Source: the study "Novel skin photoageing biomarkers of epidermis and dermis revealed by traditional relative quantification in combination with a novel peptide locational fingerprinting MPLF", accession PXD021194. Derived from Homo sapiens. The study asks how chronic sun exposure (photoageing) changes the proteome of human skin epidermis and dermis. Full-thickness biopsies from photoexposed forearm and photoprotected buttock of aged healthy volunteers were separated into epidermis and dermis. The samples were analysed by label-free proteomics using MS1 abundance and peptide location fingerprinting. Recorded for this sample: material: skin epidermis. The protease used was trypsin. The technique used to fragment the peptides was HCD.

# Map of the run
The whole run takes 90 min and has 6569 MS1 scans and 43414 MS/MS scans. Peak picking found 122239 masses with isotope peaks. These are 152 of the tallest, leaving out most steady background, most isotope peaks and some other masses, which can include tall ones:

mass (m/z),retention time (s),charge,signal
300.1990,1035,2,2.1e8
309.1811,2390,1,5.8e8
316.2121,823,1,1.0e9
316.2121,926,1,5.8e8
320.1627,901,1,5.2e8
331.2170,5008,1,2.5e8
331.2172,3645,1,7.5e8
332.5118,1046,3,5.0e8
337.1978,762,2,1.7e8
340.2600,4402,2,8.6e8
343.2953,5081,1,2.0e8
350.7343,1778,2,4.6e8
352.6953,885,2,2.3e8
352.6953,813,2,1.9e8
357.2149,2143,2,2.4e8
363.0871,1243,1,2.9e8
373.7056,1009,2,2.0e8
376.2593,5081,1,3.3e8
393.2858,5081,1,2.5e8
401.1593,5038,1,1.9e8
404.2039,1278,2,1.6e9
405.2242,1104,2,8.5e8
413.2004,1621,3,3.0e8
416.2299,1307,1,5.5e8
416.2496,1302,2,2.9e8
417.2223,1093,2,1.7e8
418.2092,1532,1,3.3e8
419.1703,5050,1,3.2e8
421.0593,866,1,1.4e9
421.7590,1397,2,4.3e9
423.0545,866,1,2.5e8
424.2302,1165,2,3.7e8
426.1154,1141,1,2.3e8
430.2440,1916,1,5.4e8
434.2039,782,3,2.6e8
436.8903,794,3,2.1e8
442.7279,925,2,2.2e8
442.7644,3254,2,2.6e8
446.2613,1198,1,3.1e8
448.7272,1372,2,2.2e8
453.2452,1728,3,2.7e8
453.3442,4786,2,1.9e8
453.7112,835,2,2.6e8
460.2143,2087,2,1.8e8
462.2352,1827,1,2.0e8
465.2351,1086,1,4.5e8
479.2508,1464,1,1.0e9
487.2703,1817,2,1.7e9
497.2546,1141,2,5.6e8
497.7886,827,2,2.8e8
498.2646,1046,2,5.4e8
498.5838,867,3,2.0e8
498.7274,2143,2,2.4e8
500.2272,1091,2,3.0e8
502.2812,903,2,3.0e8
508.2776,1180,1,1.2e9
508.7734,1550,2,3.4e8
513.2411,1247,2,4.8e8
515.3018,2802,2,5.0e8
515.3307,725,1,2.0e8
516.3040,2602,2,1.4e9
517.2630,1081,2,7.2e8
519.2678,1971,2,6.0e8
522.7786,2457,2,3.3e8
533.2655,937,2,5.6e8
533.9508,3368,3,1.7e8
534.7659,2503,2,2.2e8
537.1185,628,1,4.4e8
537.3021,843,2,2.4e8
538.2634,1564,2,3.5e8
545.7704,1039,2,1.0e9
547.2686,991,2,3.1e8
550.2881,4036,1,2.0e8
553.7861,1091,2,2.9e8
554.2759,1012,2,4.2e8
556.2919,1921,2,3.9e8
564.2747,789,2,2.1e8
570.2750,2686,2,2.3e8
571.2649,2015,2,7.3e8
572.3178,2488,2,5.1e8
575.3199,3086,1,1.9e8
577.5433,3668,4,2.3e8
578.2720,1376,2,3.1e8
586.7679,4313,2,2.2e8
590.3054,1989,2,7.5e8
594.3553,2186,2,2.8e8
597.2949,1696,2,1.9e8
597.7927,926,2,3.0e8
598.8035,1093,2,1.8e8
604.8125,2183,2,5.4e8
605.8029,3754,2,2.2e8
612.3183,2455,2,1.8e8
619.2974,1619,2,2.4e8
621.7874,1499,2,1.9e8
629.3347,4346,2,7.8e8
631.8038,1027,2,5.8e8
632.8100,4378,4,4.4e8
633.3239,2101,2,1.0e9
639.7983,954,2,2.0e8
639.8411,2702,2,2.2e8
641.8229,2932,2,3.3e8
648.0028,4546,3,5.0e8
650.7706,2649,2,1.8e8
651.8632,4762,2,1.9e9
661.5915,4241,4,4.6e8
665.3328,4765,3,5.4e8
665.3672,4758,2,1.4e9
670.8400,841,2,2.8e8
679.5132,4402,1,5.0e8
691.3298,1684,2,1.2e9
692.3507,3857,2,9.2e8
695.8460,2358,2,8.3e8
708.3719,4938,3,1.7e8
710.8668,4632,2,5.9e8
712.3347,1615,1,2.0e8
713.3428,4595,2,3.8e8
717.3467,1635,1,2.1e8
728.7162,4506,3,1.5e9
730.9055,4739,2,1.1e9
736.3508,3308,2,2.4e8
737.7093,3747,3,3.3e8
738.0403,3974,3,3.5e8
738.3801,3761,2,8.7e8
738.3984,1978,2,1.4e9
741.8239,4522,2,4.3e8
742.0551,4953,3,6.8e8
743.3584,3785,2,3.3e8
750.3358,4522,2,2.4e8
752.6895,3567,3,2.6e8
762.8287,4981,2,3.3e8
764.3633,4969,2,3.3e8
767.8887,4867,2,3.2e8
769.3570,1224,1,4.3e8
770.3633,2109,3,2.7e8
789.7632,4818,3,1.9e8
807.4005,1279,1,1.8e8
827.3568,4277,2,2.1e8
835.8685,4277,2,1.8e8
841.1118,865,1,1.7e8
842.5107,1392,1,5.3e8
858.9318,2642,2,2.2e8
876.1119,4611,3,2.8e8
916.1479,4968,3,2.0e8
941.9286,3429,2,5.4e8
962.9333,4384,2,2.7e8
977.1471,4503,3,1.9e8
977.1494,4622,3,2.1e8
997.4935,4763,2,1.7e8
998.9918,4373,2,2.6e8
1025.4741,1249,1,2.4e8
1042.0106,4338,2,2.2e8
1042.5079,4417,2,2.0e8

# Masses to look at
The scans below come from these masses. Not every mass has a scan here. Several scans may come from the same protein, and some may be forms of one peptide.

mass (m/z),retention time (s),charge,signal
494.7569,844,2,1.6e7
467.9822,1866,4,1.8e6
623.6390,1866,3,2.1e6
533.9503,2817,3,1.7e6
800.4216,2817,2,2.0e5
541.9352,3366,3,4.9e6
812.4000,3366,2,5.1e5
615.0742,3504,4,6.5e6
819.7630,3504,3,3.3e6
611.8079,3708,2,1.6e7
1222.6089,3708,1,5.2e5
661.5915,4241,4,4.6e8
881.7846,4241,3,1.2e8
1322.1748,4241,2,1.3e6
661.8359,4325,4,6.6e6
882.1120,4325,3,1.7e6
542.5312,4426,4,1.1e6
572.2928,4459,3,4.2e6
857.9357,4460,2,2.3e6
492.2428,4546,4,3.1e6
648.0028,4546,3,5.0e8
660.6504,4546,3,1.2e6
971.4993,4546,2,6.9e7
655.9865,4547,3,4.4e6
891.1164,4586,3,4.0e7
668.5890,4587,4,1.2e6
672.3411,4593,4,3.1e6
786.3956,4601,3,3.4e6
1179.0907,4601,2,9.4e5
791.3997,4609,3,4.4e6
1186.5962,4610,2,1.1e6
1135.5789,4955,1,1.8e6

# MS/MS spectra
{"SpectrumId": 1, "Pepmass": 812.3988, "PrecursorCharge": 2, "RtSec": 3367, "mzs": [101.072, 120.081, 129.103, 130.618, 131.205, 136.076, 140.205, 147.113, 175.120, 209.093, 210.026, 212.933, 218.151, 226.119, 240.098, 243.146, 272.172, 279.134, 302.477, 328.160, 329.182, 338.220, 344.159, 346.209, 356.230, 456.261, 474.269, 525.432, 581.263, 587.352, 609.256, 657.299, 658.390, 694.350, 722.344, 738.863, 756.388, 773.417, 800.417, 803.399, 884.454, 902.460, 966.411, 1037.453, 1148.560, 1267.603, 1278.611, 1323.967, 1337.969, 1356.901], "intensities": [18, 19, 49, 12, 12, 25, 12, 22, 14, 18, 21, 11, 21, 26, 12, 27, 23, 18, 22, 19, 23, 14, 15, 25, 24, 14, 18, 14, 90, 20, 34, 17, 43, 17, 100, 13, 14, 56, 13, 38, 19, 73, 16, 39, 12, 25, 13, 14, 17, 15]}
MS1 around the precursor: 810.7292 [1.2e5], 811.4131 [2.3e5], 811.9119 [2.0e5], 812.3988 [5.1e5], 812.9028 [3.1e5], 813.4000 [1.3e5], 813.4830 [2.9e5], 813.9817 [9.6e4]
Identified fragments:
y1: 147.113
y2: 218.151
y3: 346.209
y4: 474.269
y5: 587.352
y6: 658.390
y7: 773.417
y8: 902.460
b2: 243.146
b3: 356.230
b5: 609.256
b6: 722.344
b8: 966.411
b9: 1037.453
y1-H2O: 129.103
y3-NH3: 329.182
y4-H2O: 456.261
y7-NH3: 756.388
y8-H2O: 884.454
b2-NH3: 226.119
b3-H2O: 338.220
a5: 581.263
a6: 694.350
precursor-H2O++: 803.399
internal QQA: 328.160
immonium Q: 101.072
Possible sequences:
* NKLNDLEDALQQAK with an aluminium ion in place of three protons (+23.958 Da); the site is not settled [fairly high]

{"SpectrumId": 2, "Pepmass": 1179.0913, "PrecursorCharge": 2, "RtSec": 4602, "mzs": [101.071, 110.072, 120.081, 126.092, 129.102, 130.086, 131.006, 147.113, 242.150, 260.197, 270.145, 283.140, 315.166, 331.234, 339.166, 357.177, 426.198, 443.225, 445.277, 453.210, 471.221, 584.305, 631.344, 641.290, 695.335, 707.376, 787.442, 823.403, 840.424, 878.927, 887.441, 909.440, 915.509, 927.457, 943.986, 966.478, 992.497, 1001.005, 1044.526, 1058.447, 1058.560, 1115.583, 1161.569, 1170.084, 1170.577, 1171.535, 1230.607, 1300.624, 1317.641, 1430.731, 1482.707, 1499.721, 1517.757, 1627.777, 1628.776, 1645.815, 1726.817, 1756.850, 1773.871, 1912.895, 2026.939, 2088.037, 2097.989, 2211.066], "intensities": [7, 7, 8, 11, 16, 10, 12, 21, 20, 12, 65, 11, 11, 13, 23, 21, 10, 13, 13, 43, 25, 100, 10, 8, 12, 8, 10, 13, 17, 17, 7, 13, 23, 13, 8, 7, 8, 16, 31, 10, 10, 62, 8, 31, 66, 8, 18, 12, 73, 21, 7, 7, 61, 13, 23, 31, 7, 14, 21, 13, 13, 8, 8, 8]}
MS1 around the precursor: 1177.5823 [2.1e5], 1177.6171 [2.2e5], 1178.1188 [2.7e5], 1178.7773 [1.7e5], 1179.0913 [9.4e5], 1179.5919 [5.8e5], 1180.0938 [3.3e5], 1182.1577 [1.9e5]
Identified fragments:
y1: 147.113
y2: 260.197
y3: 331.234
y4: 445.277
y6: 631.344
y7: 787.442
y8: 915.509
y10: 1115.583
y11: 1230.607
y12: 1317.641
y13: 1430.731
y14: 1517.757
y15: 1645.815
y15++: 823.403
y16: 1773.871
y16++: 887.441
y17++: 943.986
y18++: 1001.005
y19: 2088.037
b2: 270.145
b3: 357.177
b4: 471.221
b5: 584.305
b7: 840.424
b8: 927.457
b17: 1912.895
b18: 2026.939
b19: 2097.989
b20: 2211.066
y1-H2O: 129.102
y1-NH3: 130.086
y12-NH3: 1300.624
y15-NH3: 1628.776
y16-NH3: 1756.850
y16-NH3++: 878.927
y18-NH3++: 992.497
b3-H2O: 339.166
b4-H2O: 453.210
b6-NH3: 695.335
b8-H2O: 909.440
a2: 242.150
a4: 443.225
precursor-H2O++: 1170.084
precursor-NH3++: 1170.577
internal ISN: 315.166
immonium Q: 101.071
Possible sequences:
* [+27.9949]-QISNLQQSISDAEQRGENALK [fairly high]

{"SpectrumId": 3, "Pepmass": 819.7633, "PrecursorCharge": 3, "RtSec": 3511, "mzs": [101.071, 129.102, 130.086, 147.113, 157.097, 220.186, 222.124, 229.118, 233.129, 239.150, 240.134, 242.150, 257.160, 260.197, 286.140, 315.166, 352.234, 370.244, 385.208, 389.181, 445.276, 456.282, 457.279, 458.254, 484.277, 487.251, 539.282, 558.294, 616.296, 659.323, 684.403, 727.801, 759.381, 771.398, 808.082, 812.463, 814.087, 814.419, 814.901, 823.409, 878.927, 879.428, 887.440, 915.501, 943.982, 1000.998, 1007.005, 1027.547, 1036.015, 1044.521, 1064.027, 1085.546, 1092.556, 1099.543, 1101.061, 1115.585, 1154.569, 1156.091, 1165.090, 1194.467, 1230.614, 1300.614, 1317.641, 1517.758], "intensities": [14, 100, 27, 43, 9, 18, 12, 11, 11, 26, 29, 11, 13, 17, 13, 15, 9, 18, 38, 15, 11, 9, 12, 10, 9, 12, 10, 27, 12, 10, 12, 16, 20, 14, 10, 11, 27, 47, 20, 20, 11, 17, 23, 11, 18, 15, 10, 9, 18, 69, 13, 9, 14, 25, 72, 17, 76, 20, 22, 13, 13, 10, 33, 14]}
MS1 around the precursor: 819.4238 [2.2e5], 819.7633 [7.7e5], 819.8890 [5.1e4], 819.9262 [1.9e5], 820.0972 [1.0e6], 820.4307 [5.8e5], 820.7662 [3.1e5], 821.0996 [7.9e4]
Against scan 2, this peptide measures about 100.10 Da heavier. Shared peaks include scan 2's y10, y11, y12, y14, y15++, y16++, y17++ and y18++. Shifted by that mass: scan 2's b2 to 370.244 (b3 here), b3 to 457.279 (b4 here), b5 to 684.403 (b6 here), b8 to 1027.547 (b9 here).
Identified fragments:
y1: 147.113
y2: 260.197
y4: 445.276
y8: 915.501
y8++: 458.254
y10: 1115.585
y10++: 558.294
y11: 1230.614
y12: 1317.641
y12++: 659.323
y14: 1517.758
y14++: 759.381
y15++: 823.409
y16++: 887.440
y17++: 943.982
y18++: 1000.998
y19++: 1044.521
y20++: 1101.061
y21++: 1165.090
b2: 257.160
b3: 370.244
b4: 457.279
b6: 684.403
b7: 812.463
b9: 1027.547
b18++: 1007.005
b19++: 1064.027
b20++: 1099.543
b21++: 1156.091
y1-H2O: 129.102
y1-NH3: 130.086
y12-NH3: 1300.614
y15-NH3++: 814.901
y16-NH3++: 878.927
y19-NH3++: 1036.015
y20-NH3++: 1092.556
b2-H2O: 239.150
b2-NH3: 240.134
b3-H2O: 352.234
precursor-NH3+++: 814.087
internal QI: 242.150
internal ISN: 315.166
immonium Q: 101.071
precursor-NH3+++ 13C: 814.419
y16-NH3++ 13C: 879.428
Possible sequences:
* KQISNLQQSISDAEQRGENALK [high]

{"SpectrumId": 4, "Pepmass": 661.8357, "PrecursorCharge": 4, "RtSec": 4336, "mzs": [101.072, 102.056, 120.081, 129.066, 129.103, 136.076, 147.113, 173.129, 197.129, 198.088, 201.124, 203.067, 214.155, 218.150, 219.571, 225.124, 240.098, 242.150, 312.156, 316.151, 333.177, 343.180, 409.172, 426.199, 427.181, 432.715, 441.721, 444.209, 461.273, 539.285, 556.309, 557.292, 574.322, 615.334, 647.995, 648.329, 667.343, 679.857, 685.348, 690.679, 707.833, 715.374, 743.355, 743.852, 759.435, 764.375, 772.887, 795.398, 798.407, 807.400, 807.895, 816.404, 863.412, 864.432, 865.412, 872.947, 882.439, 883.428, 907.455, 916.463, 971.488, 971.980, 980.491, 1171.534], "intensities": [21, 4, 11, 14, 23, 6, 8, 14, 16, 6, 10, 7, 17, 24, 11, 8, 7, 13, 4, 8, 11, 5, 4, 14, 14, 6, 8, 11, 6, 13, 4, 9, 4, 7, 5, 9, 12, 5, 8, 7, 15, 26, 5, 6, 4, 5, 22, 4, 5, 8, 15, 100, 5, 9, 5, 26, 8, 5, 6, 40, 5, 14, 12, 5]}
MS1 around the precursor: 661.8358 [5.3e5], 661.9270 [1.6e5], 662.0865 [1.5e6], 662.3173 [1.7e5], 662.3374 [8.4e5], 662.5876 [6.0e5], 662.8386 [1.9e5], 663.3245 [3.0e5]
Identified fragments:
y1: 147.113
y2: 218.150
y3: 333.177
y4: 461.273
y7: 759.435
y11++: 615.334
y12++: 679.857
y13++: 715.374
y14++: 772.887
y15++: 816.404
y16++: 872.947
y17++: 916.463
y18++: 980.491
b2: 242.150
b4: 444.209
b5: 557.292
b6: 685.348
y1-H2O: 129.103
y2-NH3: 201.124
y3-NH3: 316.151
y14-NH3++: 764.375
y15-H2O++: 807.400
y15-NH3++: 807.895
y16-NH3++: 864.432
y17-H2O++: 907.455
y18-H2O++: 971.488
y18-NH3++: 971.980
b2-NH3: 225.124
b3-NH3: 312.156
b4-H2O: 426.199
b4-NH3: 427.181
b5-H2O: 539.285
b6-H2O: 667.343
b7-H2O: 795.398
b8-H2O: 882.439
a1: 101.072
a2: 214.155
internal SN[+0.9840]: 203.067
immonium E: 102.056
Possible sequences:
* QISN[+0.9840]LQQSISDAEQRGENALKDAK [fairly high]

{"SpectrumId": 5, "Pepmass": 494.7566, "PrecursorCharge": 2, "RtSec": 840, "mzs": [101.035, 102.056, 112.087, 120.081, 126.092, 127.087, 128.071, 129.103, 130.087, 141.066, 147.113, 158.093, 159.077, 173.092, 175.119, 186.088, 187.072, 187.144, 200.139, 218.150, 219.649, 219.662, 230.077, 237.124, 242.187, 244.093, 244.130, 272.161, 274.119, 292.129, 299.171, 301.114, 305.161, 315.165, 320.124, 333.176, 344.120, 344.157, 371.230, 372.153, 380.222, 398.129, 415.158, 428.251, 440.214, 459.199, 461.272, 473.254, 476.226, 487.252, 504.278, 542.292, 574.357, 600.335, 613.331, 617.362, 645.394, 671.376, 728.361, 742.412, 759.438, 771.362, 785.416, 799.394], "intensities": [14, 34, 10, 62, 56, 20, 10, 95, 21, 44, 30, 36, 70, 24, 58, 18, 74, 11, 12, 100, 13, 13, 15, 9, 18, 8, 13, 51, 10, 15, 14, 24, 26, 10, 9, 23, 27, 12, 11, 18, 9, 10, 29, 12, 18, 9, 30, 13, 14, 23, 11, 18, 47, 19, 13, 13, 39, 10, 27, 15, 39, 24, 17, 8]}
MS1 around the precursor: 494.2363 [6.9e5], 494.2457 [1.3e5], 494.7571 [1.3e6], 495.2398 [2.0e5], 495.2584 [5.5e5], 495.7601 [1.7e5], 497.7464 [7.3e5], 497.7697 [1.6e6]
Relative to scan 4, the neutral mass is about 1655.82 Da lighter. The peaks in common include scan 4's y1, y2, y3, y4 and y7.
Identified fragments:
y1: 147.113
y2: 218.150
y3: 333.176
y4: 461.272
y5: 574.357
y6: 645.394
y7: 759.438
y7++: 380.222
b1: 101.035
b2: 230.077
b3: 344.120
b4: 415.158
b7: 771.362
y1-H2O: 129.103
y1-NH3: 130.087
y2-H2O: 200.139
y3-H2O: 315.165
y7-NH3: 742.412
b4-NH3: 398.129
internal NAL: 299.171
internal ALKD: 428.251
immonium E: 102.056
Possible sequences:
* [+43.0058]-GENALKDAK [fairly high]

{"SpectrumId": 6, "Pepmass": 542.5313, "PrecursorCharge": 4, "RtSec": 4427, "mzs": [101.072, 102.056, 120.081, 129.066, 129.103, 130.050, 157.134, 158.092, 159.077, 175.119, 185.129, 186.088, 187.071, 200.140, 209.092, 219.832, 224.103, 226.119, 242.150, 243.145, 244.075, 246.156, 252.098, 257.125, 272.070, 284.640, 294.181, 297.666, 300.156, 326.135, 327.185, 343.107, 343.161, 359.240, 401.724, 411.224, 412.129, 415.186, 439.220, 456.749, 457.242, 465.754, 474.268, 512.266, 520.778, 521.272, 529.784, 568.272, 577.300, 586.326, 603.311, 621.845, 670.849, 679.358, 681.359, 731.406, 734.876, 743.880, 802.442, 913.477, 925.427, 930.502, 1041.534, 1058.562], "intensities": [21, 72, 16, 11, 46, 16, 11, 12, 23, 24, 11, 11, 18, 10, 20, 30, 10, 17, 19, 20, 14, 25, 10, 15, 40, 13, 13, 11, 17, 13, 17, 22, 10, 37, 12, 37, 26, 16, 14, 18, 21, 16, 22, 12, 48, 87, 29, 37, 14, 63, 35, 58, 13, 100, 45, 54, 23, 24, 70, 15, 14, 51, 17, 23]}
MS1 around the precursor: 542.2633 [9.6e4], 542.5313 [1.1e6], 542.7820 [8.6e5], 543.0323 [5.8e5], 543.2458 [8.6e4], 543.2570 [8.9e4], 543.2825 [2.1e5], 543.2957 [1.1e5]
Identified fragments:
y1: 175.119
y2: 246.156
y3: 359.240
y4: 474.268
y5: 603.311
y6: 731.406
y7: 802.442
y7++: 401.724
y8: 930.502
y8++: 465.754
y9: 1058.562
y9++: 529.784
y10++: 586.326
y11++: 621.845
y12++: 679.358
y13++: 743.880
b2: 243.145
b5: 568.272
b5++: 284.640
b6: 681.359
b8: 925.427
y1-NH3: 158.092
y4-NH3: 457.242
y8-NH3: 913.477
y8-H2O++: 456.749
y9-NH3: 1041.534
y9-H2O++: 520.778
y9-NH3++: 521.272
y12-NH3++: 670.849
y13-H2O++: 734.876
b2-NH3: 226.119
internal AL-CO: 157.134
internal DA-CO: 159.077
internal AL: 185.129
internal DA: 187.071
internal AK: 200.140
internal LQ: 242.150
internal QQ: 257.125
internal DAL: 300.156
internal LN[-17.0265]D: 326.135
internal LN[-17.0265]DL: 439.220
immonium Q: 101.072
immonium E: 102.056
Possible sequences:
* NKLN[-17.0265]DLEDALQQAKEDLAR [low]
* N[-17.0265]KLNDLEDALQQAKEDLAR [very low]
These differ only in where the modification sits.

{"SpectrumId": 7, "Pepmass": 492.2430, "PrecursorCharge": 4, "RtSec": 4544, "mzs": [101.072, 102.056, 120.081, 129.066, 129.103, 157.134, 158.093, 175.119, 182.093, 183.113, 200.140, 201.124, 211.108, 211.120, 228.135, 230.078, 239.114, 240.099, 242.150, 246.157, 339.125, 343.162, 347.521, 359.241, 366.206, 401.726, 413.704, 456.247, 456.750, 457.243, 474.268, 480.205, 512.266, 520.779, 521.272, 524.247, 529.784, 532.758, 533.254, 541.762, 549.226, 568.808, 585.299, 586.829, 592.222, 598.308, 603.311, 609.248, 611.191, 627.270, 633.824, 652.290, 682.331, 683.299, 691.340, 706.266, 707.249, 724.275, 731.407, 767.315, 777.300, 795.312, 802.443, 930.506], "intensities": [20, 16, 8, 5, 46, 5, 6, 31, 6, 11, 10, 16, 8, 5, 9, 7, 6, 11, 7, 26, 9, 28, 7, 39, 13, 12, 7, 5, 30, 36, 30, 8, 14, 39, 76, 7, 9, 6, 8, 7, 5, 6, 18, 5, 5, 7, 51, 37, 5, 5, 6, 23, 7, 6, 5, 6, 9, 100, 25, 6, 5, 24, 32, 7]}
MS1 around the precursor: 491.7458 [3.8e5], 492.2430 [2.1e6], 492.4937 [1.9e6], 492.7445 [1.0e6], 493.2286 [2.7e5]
Identified fragments:
y1: 175.119
y2: 246.157
y3: 359.241
y4: 474.268
y5: 603.311
y6: 731.407
y6++: 366.206
y7: 802.443
y7++: 401.726
y8: 930.506
y9++: 529.784
y12++: 691.340
b2: 228.135
b3: 343.162
b4: 456.247
b6: 724.275
b7: 795.312
b12++: 682.331
y1-NH3: 158.093
y4-NH3: 457.243
y8-H2O++: 456.750
y9-H2O++: 520.779
y9-NH3++: 521.272
b2-NH3: 211.108
b6-H2O: 706.266
b6-NH3: 707.249
b7-H2O: 777.300
a2: 200.140
a7: 767.315
internal ND: 230.078
internal LQ: 242.150
immonium Q: 101.072
immonium E: 102.056
Possible sequences:
* LNDLEDALQQAKEDLAR and an aluminium ion in place of three protons (+23.958 Da), position not fixed by the fragments [fairly high]

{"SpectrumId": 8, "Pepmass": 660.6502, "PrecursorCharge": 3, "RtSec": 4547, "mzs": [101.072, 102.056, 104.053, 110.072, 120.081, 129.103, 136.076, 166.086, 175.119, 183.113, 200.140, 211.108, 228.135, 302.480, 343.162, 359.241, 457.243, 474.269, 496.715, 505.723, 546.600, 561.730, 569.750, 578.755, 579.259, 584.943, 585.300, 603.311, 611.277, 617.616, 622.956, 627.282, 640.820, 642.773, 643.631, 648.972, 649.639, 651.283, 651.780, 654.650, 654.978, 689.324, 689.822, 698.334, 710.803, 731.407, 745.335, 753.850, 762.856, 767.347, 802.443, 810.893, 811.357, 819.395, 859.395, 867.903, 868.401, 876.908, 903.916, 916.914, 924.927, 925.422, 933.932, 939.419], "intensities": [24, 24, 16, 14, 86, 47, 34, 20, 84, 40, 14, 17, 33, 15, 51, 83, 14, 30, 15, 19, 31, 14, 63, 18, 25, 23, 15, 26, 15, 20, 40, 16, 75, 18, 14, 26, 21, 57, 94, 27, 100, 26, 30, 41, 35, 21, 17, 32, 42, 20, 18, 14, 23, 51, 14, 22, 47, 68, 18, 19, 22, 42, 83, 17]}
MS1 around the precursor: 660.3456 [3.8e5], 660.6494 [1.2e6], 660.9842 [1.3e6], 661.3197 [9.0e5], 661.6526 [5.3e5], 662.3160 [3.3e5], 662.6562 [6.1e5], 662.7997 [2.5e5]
Identified fragments: no ion series assigned
Possible sequences: none found

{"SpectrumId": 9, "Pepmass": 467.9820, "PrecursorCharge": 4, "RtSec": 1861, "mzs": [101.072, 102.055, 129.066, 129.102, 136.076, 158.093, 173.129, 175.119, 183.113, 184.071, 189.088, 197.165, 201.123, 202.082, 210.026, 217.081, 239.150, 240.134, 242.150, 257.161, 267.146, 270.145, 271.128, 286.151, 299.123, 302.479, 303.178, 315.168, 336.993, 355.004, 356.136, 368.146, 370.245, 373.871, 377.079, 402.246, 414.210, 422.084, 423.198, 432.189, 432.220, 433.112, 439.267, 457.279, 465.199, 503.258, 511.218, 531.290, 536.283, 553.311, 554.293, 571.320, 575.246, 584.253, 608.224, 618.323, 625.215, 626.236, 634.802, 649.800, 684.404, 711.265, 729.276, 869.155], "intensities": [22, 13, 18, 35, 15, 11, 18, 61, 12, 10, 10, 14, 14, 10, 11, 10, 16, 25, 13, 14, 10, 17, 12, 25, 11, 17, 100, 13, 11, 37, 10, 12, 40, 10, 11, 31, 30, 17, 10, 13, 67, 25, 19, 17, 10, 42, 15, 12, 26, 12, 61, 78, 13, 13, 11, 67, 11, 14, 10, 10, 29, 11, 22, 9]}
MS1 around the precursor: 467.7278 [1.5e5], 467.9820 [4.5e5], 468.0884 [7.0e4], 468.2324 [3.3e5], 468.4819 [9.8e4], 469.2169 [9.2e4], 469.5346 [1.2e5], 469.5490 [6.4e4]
Compared with scan 3, the neutral mass is about 588.37 Da lighter. The peaks in common include that scan's b2, b3, b4 and b6. Shifted by that mass, divided by the ion's charge: that scan's y12 to 729.276 (y6 here), y14++ to 465.199 (y8++ here), y17++ to 649.800 (y11++ here).
Identified fragments:
y1: 175.119
y2: 303.178
y3: 432.220
y4: 503.258
y6: 729.276
y8++: 465.199
y11++: 649.800
b2: 257.161
b3: 370.245
b4: 457.279
b5: 571.320
b6: 684.404
y1-NH3: 158.093
y2-NH3: 286.151
y3-H2O: 414.210
y5-NH3: 625.215
y6-H2O: 711.265
y6-H2O++: 356.136
y10-H2O++: 584.253
b2-H2O: 239.150
b2-NH3: 240.134
b4-H2O: 439.267
b5-H2O: 553.311
b5-NH3: 554.293
internal IS-CO: 173.129
internal IS-H2O: 183.113
internal SN-H2O: 184.071
internal IS: 201.123
internal SN: 202.082
internal QI: 242.150
internal ISN: 315.168
immonium Q: 101.072
immonium E: 102.055
Possible sequences:
* KQISNLQQSISDAEQR + an aluminium ion in place of three protons (+23.958 Da) (site open) [fairly high]

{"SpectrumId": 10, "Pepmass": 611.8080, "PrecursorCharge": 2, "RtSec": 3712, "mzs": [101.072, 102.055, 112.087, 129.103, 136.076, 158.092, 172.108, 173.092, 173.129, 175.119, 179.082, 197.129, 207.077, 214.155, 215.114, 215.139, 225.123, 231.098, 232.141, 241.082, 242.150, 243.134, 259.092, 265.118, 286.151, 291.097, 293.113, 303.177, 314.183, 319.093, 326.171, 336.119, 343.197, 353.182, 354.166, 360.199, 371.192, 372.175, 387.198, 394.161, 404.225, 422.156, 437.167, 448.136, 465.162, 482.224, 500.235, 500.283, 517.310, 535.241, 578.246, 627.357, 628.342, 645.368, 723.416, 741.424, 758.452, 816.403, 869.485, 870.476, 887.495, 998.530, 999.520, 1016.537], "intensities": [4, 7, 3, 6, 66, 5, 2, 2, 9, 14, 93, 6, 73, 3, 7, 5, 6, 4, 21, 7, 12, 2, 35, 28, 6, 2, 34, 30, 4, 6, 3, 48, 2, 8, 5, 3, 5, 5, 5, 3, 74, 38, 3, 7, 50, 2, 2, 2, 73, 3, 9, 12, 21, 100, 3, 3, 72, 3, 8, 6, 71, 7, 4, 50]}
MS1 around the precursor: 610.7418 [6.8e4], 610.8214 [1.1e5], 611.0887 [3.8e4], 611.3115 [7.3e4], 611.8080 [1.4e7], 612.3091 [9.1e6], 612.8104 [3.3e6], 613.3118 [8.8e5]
Identified fragments:
y1: 175.119
y2: 232.141
y3: 303.177
y4: 404.225
y5: 517.310
y6: 645.368
y7: 758.452
y8: 887.495
y9: 1016.537
b1: 207.077
b2: 336.119
b3: 465.162
b4: 578.246
y1-NH3: 158.092
y2-NH3: 215.114
y3-NH3: 286.151
y4-NH3: 387.198
y5-NH3: 500.283
y6-H2O: 627.357
y6-NH3: 628.342
y6-H2O++: 314.183
y7-NH3: 741.424
y8-H2O: 869.485
y8-NH3: 870.476
y9-H2O: 998.530
y9-NH3: 999.520
a1: 179.082
a3: 437.167
internal TA: 173.092
internal IT-H2O: 197.129
internal LQ-CO: 214.155
internal IT: 215.139
internal EL-H2O: 225.123
internal EE-CO: 231.098
internal EE-H2O: 241.082
internal LQ: 242.150
internal EL: 243.134
internal EE: 259.092
internal QIT: 343.197
internal ELQ-H2O: 353.182
internal EEL-H2O: 354.166
internal ELQ: 371.192
internal EEL: 372.175
internal EELQ: 500.235
immonium Q: 101.072
immonium E: 102.055
immonium R-NH3: 112.087
immonium Y: 136.076
Possible sequences:
* [+43.0058]-YEELQITAGR [fairly high]

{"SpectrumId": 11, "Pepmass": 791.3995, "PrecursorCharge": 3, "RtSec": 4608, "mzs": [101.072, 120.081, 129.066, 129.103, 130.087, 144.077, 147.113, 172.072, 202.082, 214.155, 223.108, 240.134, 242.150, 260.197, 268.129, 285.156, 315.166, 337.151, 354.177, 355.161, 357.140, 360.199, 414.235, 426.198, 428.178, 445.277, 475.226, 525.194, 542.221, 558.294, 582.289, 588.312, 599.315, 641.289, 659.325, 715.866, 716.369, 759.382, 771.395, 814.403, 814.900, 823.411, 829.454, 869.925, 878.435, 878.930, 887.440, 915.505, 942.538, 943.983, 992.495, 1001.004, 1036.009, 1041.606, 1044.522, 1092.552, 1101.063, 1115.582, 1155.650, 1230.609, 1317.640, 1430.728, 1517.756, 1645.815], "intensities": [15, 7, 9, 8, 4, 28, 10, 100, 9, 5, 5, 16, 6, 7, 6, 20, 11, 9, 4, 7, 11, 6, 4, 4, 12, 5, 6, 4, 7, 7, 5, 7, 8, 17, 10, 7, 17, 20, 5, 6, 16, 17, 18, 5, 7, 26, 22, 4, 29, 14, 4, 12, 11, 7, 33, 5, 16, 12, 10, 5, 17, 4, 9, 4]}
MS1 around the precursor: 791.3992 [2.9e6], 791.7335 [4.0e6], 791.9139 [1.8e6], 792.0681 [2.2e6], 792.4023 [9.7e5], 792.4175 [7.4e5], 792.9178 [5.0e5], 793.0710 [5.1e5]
Compared with scan 2, this peptide measures about 15.01 Da heavier. Shared peaks include that scan's y12, y13, y14, y15, y15++, y16++, y17++ and y18++. Shifted by that mass: that scan's b2 to 285.156, b5 to 599.315.
Identified fragments:
y1: 147.113
y2: 260.197
y4: 445.277
y8: 915.505
y10: 1115.582
y10++: 558.294
y11: 1230.609
y12: 1317.640
y12++: 659.325
y13: 1430.728
y13++: 715.866
y14: 1517.756
y14++: 759.382
y15: 1645.815
y15++: 823.411
y16++: 887.440
y17++: 943.983
y18++: 1001.004
y19++: 1044.522
y20++: 1101.063
b1: 172.072
b2: 285.156
b5: 599.315
y1-H2O: 129.103
y1-NH3: 130.087
y15-H2O++: 814.403
y15-NH3++: 814.900
y16-H2O++: 878.435
y16-NH3++: 878.930
y18-NH3++: 992.495
y19-NH3++: 1036.009
y20-NH3++: 1092.552
b2-NH3: 268.129
b3-H2O: 354.177
b3-NH3: 355.161
b5-NH3: 582.289
a1: 144.077
internal SN: 202.082
internal LQ-CO: 214.155
internal LQ: 242.150
internal ISN: 315.166
immonium Q: 101.072
Possible sequences:
* [+43.0058]-QISNLQQSISDAEQRGENALK [fairly high]

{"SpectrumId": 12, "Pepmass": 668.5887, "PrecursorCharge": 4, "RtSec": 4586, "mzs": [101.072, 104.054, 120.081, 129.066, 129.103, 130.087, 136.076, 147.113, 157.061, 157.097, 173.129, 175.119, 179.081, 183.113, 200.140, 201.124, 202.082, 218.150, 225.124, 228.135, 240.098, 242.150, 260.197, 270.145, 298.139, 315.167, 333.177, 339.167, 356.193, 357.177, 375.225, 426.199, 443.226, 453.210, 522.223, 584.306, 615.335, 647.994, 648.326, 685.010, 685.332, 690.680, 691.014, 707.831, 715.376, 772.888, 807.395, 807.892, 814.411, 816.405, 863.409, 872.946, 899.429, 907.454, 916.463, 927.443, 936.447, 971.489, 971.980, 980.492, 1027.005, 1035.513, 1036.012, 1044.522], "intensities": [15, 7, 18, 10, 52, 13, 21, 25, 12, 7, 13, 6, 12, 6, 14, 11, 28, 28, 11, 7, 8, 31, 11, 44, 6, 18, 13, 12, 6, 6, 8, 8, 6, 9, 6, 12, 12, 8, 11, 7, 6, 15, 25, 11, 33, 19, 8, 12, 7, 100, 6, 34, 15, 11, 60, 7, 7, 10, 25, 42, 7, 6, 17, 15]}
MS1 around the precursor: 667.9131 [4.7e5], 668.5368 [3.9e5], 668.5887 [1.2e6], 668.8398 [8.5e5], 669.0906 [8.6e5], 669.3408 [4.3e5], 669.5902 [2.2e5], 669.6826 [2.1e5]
Relative to scan 2, the neutral mass is about 314.16 Da heavier. Shared peaks include that scan's b2, b3, b5 and y1. Shifted by that mass, divided by the ion's charge: that scan's y15++ to 980.492 (y18++ here), y16++ to 1044.522 (y19++ here).
Identified fragments:
y1: 147.113
y2: 218.150
y3: 333.177
y11++: 615.335
y13++: 715.376
y14++: 772.888
y15++: 816.405
y16++: 872.946
y17++: 916.463
y18++: 980.492
y19++: 1044.522
b1: 157.061
b2: 270.145
b3: 357.177
b5: 584.306
y1-H2O: 129.103
y1-NH3: 130.087
y2-H2O: 200.140
y2-NH3: 201.124
y3-H2O: 315.167
y15-H2O++: 807.395
y15-NH3++: 807.892
y17-H2O++: 907.454
y18-H2O++: 971.489
y18-NH3++: 971.980
y19-H2O++: 1035.513
y19-NH3++: 1036.012
b3-H2O: 339.167
b4-H2O: 453.210
a1: 129.066
a2: 242.150
internal SN: 202.082
internal NL: 228.135
internal NLQ: 356.193
internal SNLQ: 443.226
immonium Q: 101.072
Possible sequences:
* [+27.9949]-QISNLQQSISDAEQRGENALKDAK [fairly high]

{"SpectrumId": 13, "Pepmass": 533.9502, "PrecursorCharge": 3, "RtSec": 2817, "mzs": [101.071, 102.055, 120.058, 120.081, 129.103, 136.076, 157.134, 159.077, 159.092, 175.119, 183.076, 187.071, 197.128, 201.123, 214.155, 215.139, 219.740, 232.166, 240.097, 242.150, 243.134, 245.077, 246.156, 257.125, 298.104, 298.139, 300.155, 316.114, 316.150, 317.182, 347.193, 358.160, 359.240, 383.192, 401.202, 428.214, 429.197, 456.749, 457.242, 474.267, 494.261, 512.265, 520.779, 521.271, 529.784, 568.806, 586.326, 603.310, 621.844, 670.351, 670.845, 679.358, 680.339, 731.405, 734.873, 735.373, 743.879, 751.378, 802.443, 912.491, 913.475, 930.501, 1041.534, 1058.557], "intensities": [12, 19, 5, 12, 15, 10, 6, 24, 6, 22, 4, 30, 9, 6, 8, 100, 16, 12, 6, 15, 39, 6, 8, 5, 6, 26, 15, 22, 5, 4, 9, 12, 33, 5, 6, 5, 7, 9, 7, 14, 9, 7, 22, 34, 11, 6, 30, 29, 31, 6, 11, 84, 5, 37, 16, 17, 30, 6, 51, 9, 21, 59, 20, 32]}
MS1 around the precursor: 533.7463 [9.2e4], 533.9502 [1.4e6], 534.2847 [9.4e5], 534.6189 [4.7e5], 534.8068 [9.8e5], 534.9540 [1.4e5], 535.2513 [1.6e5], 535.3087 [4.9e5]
Against scan 7, the neutral mass is about 366.11 Da lighter. The peaks in common include scan 7's y2, y3, y4, y5, y6, y7, y8 and y9++. Moved by the same mass: scan 7's b6 to 358.160 (b3 here), b7 to 429.197 (b4 here).
Identified fragments:
y1: 175.119
y2: 246.156
y3: 359.240
y4: 474.267
y5: 603.310
y6: 731.405
y7: 802.443
y8: 930.501
y9: 1058.557
y9++: 529.784
y10++: 586.326
y11++: 621.844
y12++: 679.358
y13++: 743.879
b2: 243.134
b3: 358.160
b4: 429.197
y4-NH3: 457.242
y8-H2O: 912.491
y8-NH3: 913.475
y8-H2O++: 456.749
y9-NH3: 1041.534
y9-H2O++: 520.779
y9-NH3++: 521.271
y12-NH3++: 670.845
y13-H2O++: 734.873
a2: 215.139
a4: 401.202
internal DA-CO: 159.077
internal DA: 187.071
internal LQ-CO: 214.155
internal LQ: 242.150
internal ED: 245.077
internal QQ: 257.125
internal EDA-H2O: 298.104
internal DAL: 300.155
internal EDA: 316.114
internal DALQ: 428.214
immonium Q: 101.071
immonium E: 102.055
y13-H2O++ 13C: 735.373
Possible sequences:
* LEDALQQAKEDLAR [high]

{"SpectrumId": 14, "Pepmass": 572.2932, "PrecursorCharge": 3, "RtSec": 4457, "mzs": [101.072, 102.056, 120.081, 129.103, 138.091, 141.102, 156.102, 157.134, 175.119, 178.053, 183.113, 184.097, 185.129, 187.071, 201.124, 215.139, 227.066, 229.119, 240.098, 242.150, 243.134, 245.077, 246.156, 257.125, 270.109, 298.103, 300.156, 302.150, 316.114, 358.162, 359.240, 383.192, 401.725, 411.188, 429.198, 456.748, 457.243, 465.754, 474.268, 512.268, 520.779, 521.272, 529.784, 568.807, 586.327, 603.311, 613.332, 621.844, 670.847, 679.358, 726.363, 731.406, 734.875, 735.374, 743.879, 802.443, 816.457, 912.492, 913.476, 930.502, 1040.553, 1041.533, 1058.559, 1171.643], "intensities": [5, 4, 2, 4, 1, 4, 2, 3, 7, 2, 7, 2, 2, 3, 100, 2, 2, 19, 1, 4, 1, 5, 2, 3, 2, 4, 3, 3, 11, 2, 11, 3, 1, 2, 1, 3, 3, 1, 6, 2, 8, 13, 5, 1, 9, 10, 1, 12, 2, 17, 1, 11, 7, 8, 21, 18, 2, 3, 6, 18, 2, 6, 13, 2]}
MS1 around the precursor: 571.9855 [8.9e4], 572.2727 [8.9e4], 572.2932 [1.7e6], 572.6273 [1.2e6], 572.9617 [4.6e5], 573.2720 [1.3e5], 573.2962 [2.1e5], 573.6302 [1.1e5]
Relative to scan 13, the neutral mass is about 115.03 Da heavier. The peaks in common include scan 13's y7, y8, y9, y9++, y10++, y11++, y12++ and y13++. Moved by the same mass: that scan's b2 to 358.162 (b3 here).
Identified fragments:
y1: 175.119
y2: 246.156
y3: 359.240
y4: 474.268
y5: 603.311
y6: 731.406
y7: 802.443
y7++: 401.725
y8: 930.502
y8++: 465.754
y9: 1058.559
y9++: 529.784
y10: 1171.643
y10++: 586.327
y11++: 621.844
y12++: 679.358
y13++: 743.879
b2: 229.119
b3: 358.162
y4-NH3: 457.243
y8-H2O: 912.492
y8-NH3: 913.476
y8-H2O++: 456.748
y9-H2O: 1040.553
y9-NH3: 1041.533
y9-H2O++: 520.779
y9-NH3++: 521.272
y11-NH3++: 613.332
y12-NH3++: 670.847
y13-H2O++: 734.875
a2: 201.124
internal AL-CO: 157.134
internal AL: 185.129
internal DA: 187.071
internal LE-CO: 215.139
internal ED-H2O: 227.066
internal LQ: 242.150
internal LE: 243.134
internal ED: 245.077
internal QQ: 257.125
internal EDA-H2O: 298.103
internal DAL: 300.156
internal EDA: 316.114
internal LEDA: 429.198
immonium Q: 101.072
immonium E: 102.056
y13-H2O++ 13C: 735.374
Possible sequences:
* DLEDALQQAKEDLAR [high]

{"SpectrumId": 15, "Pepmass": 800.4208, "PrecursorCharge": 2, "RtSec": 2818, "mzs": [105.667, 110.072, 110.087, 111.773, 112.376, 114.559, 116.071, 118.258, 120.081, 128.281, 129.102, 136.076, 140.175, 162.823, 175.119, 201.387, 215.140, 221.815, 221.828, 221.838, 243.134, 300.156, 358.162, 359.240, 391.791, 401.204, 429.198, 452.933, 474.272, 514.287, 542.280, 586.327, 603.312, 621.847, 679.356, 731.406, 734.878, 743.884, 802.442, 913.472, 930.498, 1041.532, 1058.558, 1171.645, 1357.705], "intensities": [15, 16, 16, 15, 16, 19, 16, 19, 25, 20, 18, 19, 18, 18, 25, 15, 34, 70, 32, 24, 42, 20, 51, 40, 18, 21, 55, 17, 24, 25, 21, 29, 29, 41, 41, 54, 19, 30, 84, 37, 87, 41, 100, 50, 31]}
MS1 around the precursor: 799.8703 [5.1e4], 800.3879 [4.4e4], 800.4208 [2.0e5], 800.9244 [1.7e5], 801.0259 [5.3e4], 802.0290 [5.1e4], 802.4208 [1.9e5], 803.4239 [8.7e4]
Same neutral mass as scan 13, in a different charge state and at about the same time. Recurring here: that scan's y6, y7, y8, y9, y10++, y11++, y12++ and y13++.
Identified fragments:
y1: 175.119
y3: 359.240
y4: 474.272
y5: 603.312
y6: 731.406
y7: 802.442
y8: 930.498
y9: 1058.558
y10: 1171.645
y10++: 586.327
y11++: 621.847
y12: 1357.705
y12++: 679.356
y13++: 743.884
b2: 243.134
b3: 358.162
b4: 429.198
b5: 542.280
y8-NH3: 913.472
y9-NH3: 1041.532
y13-H2O++: 734.878
a2: 215.140
a4: 401.204
a5: 514.287
internal DAL: 300.156
Possible sequences:
* LEDALQQAKEDLAR [high]

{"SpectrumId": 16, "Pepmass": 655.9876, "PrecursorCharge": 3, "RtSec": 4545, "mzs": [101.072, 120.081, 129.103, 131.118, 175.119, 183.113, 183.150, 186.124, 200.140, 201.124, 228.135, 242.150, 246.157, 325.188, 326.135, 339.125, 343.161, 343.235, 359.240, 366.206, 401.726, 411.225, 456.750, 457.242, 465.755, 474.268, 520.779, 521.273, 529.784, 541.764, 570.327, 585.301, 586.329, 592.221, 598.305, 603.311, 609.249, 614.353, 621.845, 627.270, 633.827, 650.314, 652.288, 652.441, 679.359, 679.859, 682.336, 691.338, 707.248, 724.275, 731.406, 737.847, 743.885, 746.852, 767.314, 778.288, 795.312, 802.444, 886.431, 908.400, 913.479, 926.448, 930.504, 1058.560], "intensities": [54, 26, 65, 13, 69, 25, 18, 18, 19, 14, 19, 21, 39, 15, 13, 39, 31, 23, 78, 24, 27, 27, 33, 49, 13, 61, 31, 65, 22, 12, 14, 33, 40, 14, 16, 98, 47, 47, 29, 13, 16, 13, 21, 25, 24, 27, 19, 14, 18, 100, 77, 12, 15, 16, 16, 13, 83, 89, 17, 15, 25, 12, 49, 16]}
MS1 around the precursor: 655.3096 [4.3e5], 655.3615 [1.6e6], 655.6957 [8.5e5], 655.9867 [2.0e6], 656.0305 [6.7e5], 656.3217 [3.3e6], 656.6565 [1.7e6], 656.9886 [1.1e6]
The same neutral mass as scan 7, at another charge and at about the same time. A modification may sit on another residue here, which would move the fragments between the two sites. Shared peaks include scan 7's y4, y5, y6, y6++, y7, y7++, y8 and y9++.
Identified fragments:
y1: 175.119
y2: 246.157
y3: 359.240
y4: 474.268
y5: 603.311
y6: 731.406
y6++: 366.206
y7: 802.444
y7++: 401.726
y8: 930.504
y8++: 465.755
y9: 1058.560
y9++: 529.784
y10++: 586.329
y11++: 621.845
y12++: 679.359
y13++: 743.885
b2: 228.135
b5: 609.249
b6: 724.275
b7: 795.312
b8: 908.400
b13++: 746.852
y4-NH3: 457.242
y5-H2O: 585.301
y8-NH3: 913.479
y8-H2O++: 456.750
y9-H2O++: 520.779
y9-NH3++: 521.273
b5-NH3: 592.221
b6-NH3: 707.248
b7-NH3: 778.288
b13-H2O++: 737.847
a2: 200.140
a3: 339.125
a7: 767.314
precursor-NH3+++: 650.314
internal LQ: 242.150
immonium Q: 101.072
y12++ 13C: 679.859
Possible sequences:
* LNDLEDALQQAKEDLAR, carrying an aluminium ion in place of three protons (+23.958 Da) at an undetermined site [fairly high]

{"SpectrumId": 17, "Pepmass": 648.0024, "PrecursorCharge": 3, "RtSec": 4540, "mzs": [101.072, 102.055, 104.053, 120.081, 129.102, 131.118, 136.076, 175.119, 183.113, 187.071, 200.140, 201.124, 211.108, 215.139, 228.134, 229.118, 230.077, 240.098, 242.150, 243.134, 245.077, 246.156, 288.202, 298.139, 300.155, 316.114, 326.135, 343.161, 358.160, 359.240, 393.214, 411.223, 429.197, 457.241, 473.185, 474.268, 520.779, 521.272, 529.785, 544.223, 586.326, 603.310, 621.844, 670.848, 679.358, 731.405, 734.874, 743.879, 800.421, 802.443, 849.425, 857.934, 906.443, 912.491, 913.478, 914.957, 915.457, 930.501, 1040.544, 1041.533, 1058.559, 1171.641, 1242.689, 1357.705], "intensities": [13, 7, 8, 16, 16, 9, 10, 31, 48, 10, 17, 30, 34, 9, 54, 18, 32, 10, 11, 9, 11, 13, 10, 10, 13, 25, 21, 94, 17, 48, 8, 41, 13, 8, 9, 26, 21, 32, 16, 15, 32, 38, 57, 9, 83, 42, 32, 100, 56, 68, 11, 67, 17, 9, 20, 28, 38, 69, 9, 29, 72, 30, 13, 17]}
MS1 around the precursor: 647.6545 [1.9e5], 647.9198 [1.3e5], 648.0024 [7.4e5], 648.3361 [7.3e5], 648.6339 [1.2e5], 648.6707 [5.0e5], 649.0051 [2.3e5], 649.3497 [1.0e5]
Relative to scan 16, the neutral mass is about 23.96 Da lighter. Recurring here: scan 16's y7, y8, y9, y9++, y10++, y11++, y12++ and y13++. Moved by the same mass, divided by the ion's charge: scan 16's b13++ to 734.874.
Identified fragments:
y1: 175.119
y2: 246.156
y3: 359.240
y4: 474.268
y5: 603.310
y6: 731.405
y7: 802.443
y8: 930.501
y9: 1058.559
y9++: 529.785
y10: 1171.641
y10++: 586.326
y11: 1242.689
y11++: 621.844
y12: 1357.705
y12++: 679.358
y13++: 743.879
y14++: 800.421
y15++: 857.934
y16++: 914.957
b2: 228.134
b3: 343.161
b13++: 734.874
y4-NH3: 457.241
y7-NH3++: 393.214
y8-H2O: 912.491
y8-NH3: 913.478
y9-H2O: 1040.544
y9-NH3: 1041.533
y9-H2O++: 520.779
y9-NH3++: 521.272
y12-NH3++: 670.848
y15-NH3++: 849.425
y16-NH3++: 906.443
b2-NH3: 211.108
b3-NH3: 326.135
a2: 200.140
internal DA: 187.071
internal DL-CO: 201.124
internal LE-CO: 215.139
internal DL: 229.118
internal ND: 230.077
internal LQ: 242.150
internal LE: 243.134
internal ED: 245.077
internal DAL: 300.155
internal EDA: 316.114
internal DLE: 358.160
internal LEDA: 429.197
internal DLED: 473.185
immonium Q: 101.072
immonium E: 102.055
y16++ 13C: 915.457
Possible sequences:
* LNDLEDALQQAKEDLAR [high]

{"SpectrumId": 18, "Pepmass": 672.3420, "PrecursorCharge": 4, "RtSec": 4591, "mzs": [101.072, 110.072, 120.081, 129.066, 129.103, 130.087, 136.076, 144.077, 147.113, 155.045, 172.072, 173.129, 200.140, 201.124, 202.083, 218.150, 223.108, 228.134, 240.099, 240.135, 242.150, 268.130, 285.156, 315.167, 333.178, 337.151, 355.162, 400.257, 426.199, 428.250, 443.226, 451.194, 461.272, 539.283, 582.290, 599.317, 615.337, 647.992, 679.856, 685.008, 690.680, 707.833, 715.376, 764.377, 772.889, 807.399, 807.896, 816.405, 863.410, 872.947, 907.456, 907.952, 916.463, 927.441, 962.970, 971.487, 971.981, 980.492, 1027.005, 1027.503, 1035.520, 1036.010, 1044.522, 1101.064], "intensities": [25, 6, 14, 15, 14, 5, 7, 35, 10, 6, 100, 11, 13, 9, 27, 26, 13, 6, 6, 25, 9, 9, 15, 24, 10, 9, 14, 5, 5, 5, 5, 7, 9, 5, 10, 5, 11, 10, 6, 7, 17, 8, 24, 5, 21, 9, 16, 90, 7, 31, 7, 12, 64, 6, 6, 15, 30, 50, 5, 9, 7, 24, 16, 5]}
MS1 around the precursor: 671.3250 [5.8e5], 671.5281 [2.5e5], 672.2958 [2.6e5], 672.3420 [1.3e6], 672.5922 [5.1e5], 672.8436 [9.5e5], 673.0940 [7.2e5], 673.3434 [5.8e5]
Compared with scan 11, this peptide measures about 314.16 Da heavier. Recurring here: scan 11's b1, b2, b5 and y1. Shifted by that mass, divided by the ion's charge: that scan's y10++ to 715.376 (y13++ here), y12++ to 816.405 (y15++ here), y13++ to 872.947 (y16++ here), y14++ to 916.463 (y17++ here), y15++ to 980.492 (y18++ here).
Identified fragments:
y1: 147.113
y2: 218.150
y3: 333.178
y4: 461.272
y11++: 615.337
y12++: 679.856
y13++: 715.376
y14++: 772.889
y15++: 816.405
y16++: 872.947
y17++: 916.463
y18++: 980.492
y19++: 1044.522
y20++: 1101.064
b1: 172.072
b2: 285.156
b5: 599.317
y1-H2O: 129.103
y1-NH3: 130.087
y2-H2O: 200.140
y2-NH3: 201.124
y3-H2O: 315.167
y14-NH3++: 764.377
y15-H2O++: 807.399
y15-NH3++: 807.896
y17-H2O++: 907.456
y17-NH3++: 907.952
y18-H2O++: 971.487
y18-NH3++: 971.981
y19-H2O++: 1035.520
y19-NH3++: 1036.010
b2-NH3: 268.130
b3-NH3: 355.162
a1: 144.077
internal SN: 202.083
internal NL: 228.134
internal LQ: 242.150
internal ISNL: 428.250
internal SNLQ: 443.226
immonium Q: 101.072
Possible sequences:
* [+43.0058]-QISNLQQSISDAEQRGENALKDAK [medium]

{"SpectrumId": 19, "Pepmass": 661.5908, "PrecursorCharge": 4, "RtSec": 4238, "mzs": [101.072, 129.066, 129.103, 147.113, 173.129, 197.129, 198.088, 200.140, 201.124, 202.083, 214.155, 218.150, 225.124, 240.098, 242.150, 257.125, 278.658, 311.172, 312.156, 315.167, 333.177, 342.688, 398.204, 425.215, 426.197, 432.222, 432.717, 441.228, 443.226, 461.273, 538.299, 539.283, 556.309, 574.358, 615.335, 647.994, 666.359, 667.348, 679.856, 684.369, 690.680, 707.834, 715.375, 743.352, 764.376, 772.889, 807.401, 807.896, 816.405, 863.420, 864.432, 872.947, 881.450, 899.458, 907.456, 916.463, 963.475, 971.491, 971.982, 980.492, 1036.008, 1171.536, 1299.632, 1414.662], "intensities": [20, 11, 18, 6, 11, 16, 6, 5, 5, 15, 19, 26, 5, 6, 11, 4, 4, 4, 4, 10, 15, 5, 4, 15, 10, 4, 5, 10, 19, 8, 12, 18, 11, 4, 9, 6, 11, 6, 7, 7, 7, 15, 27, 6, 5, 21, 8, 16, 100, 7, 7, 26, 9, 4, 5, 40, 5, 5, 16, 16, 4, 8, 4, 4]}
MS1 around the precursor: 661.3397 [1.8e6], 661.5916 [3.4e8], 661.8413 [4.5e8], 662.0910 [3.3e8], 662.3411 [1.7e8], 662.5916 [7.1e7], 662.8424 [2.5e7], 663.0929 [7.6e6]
Relative to scan 4, this peptide measures about 0.98 Da lighter. Recurring here: scan 4's y11++, y12++, y13++, y14++, y15++, y16++, y17++ and y18++. Moved by the same mass: that scan's b4 to 443.226, b5 to 556.309, b6 to 684.369.
Identified fragments:
y1: 147.113
y2: 218.150
y3: 333.177
y4: 461.273
y5: 574.358
y11++: 615.335
y12++: 679.856
y13++: 715.375
y14++: 772.889
y15++: 816.405
y16++: 872.947
y17++: 916.463
y18++: 980.492
b2: 242.150
b4: 443.226
b5: 556.309
b6: 684.369
b8: 899.458
y1-H2O: 129.103
y2-H2O: 200.140
y2-NH3: 201.124
y3-H2O: 315.167
y14-NH3++: 764.376
y15-H2O++: 807.401
y15-NH3++: 807.896
y16-NH3++: 864.432
y17-H2O++: 907.456
y18-H2O++: 971.491
y18-NH3++: 971.982
y19-NH3++: 1036.008
b2-NH3: 225.124
b3-H2O: 311.172
b3-NH3: 312.156
b4-H2O: 425.215
b4-NH3: 426.197
b5-H2O: 538.299
b5-NH3: 539.283
b6-H2O: 666.359
b6-NH3: 667.348
b8-H2O: 881.450
a1: 101.072
a2: 214.155
internal SN: 202.083
internal QQ: 257.125
Possible sequences:
* QISNLQQSISDAEQRGENALKDAK [high]

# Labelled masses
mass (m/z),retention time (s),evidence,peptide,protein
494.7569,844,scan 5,[+43.0058]-GENALKDAK,KRT1 (or a close relative)
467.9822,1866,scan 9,"KQISNLQQSISDAEQR, carrying an aluminium ion in place of three protons (+23.958 Da) at an undetermined site",KRT1 (or a close relative)
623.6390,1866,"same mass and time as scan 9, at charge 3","KQISNLQQSISDAEQR and an aluminium ion in place of three protons (+23.958 Da), position not fixed by the fragments",KRT1 (or a close relative)
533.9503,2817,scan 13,LEDALQQAKEDLAR,KRT1 (or a close relative)
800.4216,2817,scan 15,LEDALQQAKEDLAR,KRT1 (or a close relative)
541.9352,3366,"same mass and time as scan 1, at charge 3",NKLNDLEDALQQAK with an aluminium ion in place of three protons (+23.958 Da); the site is not settled,KRT1 (or a close relative)
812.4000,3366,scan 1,"NKLNDLEDALQQAK, carrying an aluminium ion in place of three protons (+23.958 Da) at an undetermined site",KRT1 (or a close relative)
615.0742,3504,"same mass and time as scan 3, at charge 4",KQISNLQQSISDAEQRGENALK,KRT1 (or a close relative)
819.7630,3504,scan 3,KQISNLQQSISDAEQRGENALK,KRT1 (or a close relative)
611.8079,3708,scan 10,[+43.0058]-YEELQITAGR,KRT1 (or a close relative)
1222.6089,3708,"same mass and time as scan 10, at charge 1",[+43.0058]-YEELQITAGR,KRT1 (or a close relative)
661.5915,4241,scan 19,QISNLQQSISDAEQRGENALKDAK,KRT1 (or a close relative)
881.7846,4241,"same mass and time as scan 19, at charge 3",QISNLQQSISDAEQRGENALKDAK,KRT1 (or a close relative)
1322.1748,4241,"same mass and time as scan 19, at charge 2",QISNLQQSISDAEQRGENALKDAK,KRT1 (or a close relative)
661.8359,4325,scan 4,QISN[+0.9840]LQQSISDAEQRGENALKDAK,KRT1 (or a close relative)
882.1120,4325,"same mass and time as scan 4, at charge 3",QISN[+0.9840]LQQSISDAEQRGENALKDAK,KRT1 (or a close relative)
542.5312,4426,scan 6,NKLN[-17.0265]DLEDALQQAKEDLAR (only a guess),"KRT1 (or a close relative), if the peptide is right"
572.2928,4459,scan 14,DLEDALQQAKEDLAR,KRT1 (or a close relative)
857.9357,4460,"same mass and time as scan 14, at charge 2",DLEDALQQAKEDLAR,KRT1 (or a close relative)
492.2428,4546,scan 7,"LNDLEDALQQAKEDLAR plus an aluminium ion in place of three protons (+23.958 Da), site not determined",KRT1 (or a close relative)
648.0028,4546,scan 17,LNDLEDALQQAKEDLAR,KRT1 (or a close relative)
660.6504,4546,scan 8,unlabelled,-
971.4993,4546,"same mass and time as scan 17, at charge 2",LNDLEDALQQAKEDLAR,KRT1 (or a close relative)
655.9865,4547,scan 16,LNDLEDALQQAKEDLAR + an aluminium ion in place of three protons (+23.958 Da) (site open),KRT1 (or a close relative)
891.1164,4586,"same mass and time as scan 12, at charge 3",[+27.9949]-QISNLQQSISDAEQRGENALKDAK,KRT1 (or a close relative)
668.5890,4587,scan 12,[+27.9949]-QISNLQQSISDAEQRGENALKDAK,KRT1 (or a close relative)
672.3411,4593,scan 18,[+43.0058]-QISNLQQSISDAEQRGENALKDAK (uncertain),"KRT1 (or a close relative), if the peptide is right"
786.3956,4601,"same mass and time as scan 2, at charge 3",[+27.9949]-QISNLQQSISDAEQRGENALK,KRT1 (or a close relative)
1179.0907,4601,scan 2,[+27.9949]-QISNLQQSISDAEQRGENALK,KRT1 (or a close relative)
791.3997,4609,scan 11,[+43.0058]-QISNLQQSISDAEQRGENALK,KRT1 (or a close relative)
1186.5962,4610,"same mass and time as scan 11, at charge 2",[+43.0058]-QISNLQQSISDAEQRGENALK,KRT1 (or a close relative)
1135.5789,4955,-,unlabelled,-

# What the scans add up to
- Scans 1, 2, 3, 4, 5, 7, 9, 10, 11, 12, 13, 14, 15, 16, 17 and 19: 10 peptides of Keratin, type II cytoskeletal 1 (KRT1, P04264). These scans cover residues 377-386 and 417-460 of its 644 residues. 1 of the peptides could also come from a close relative. Scans 6 and 18 may belong here too.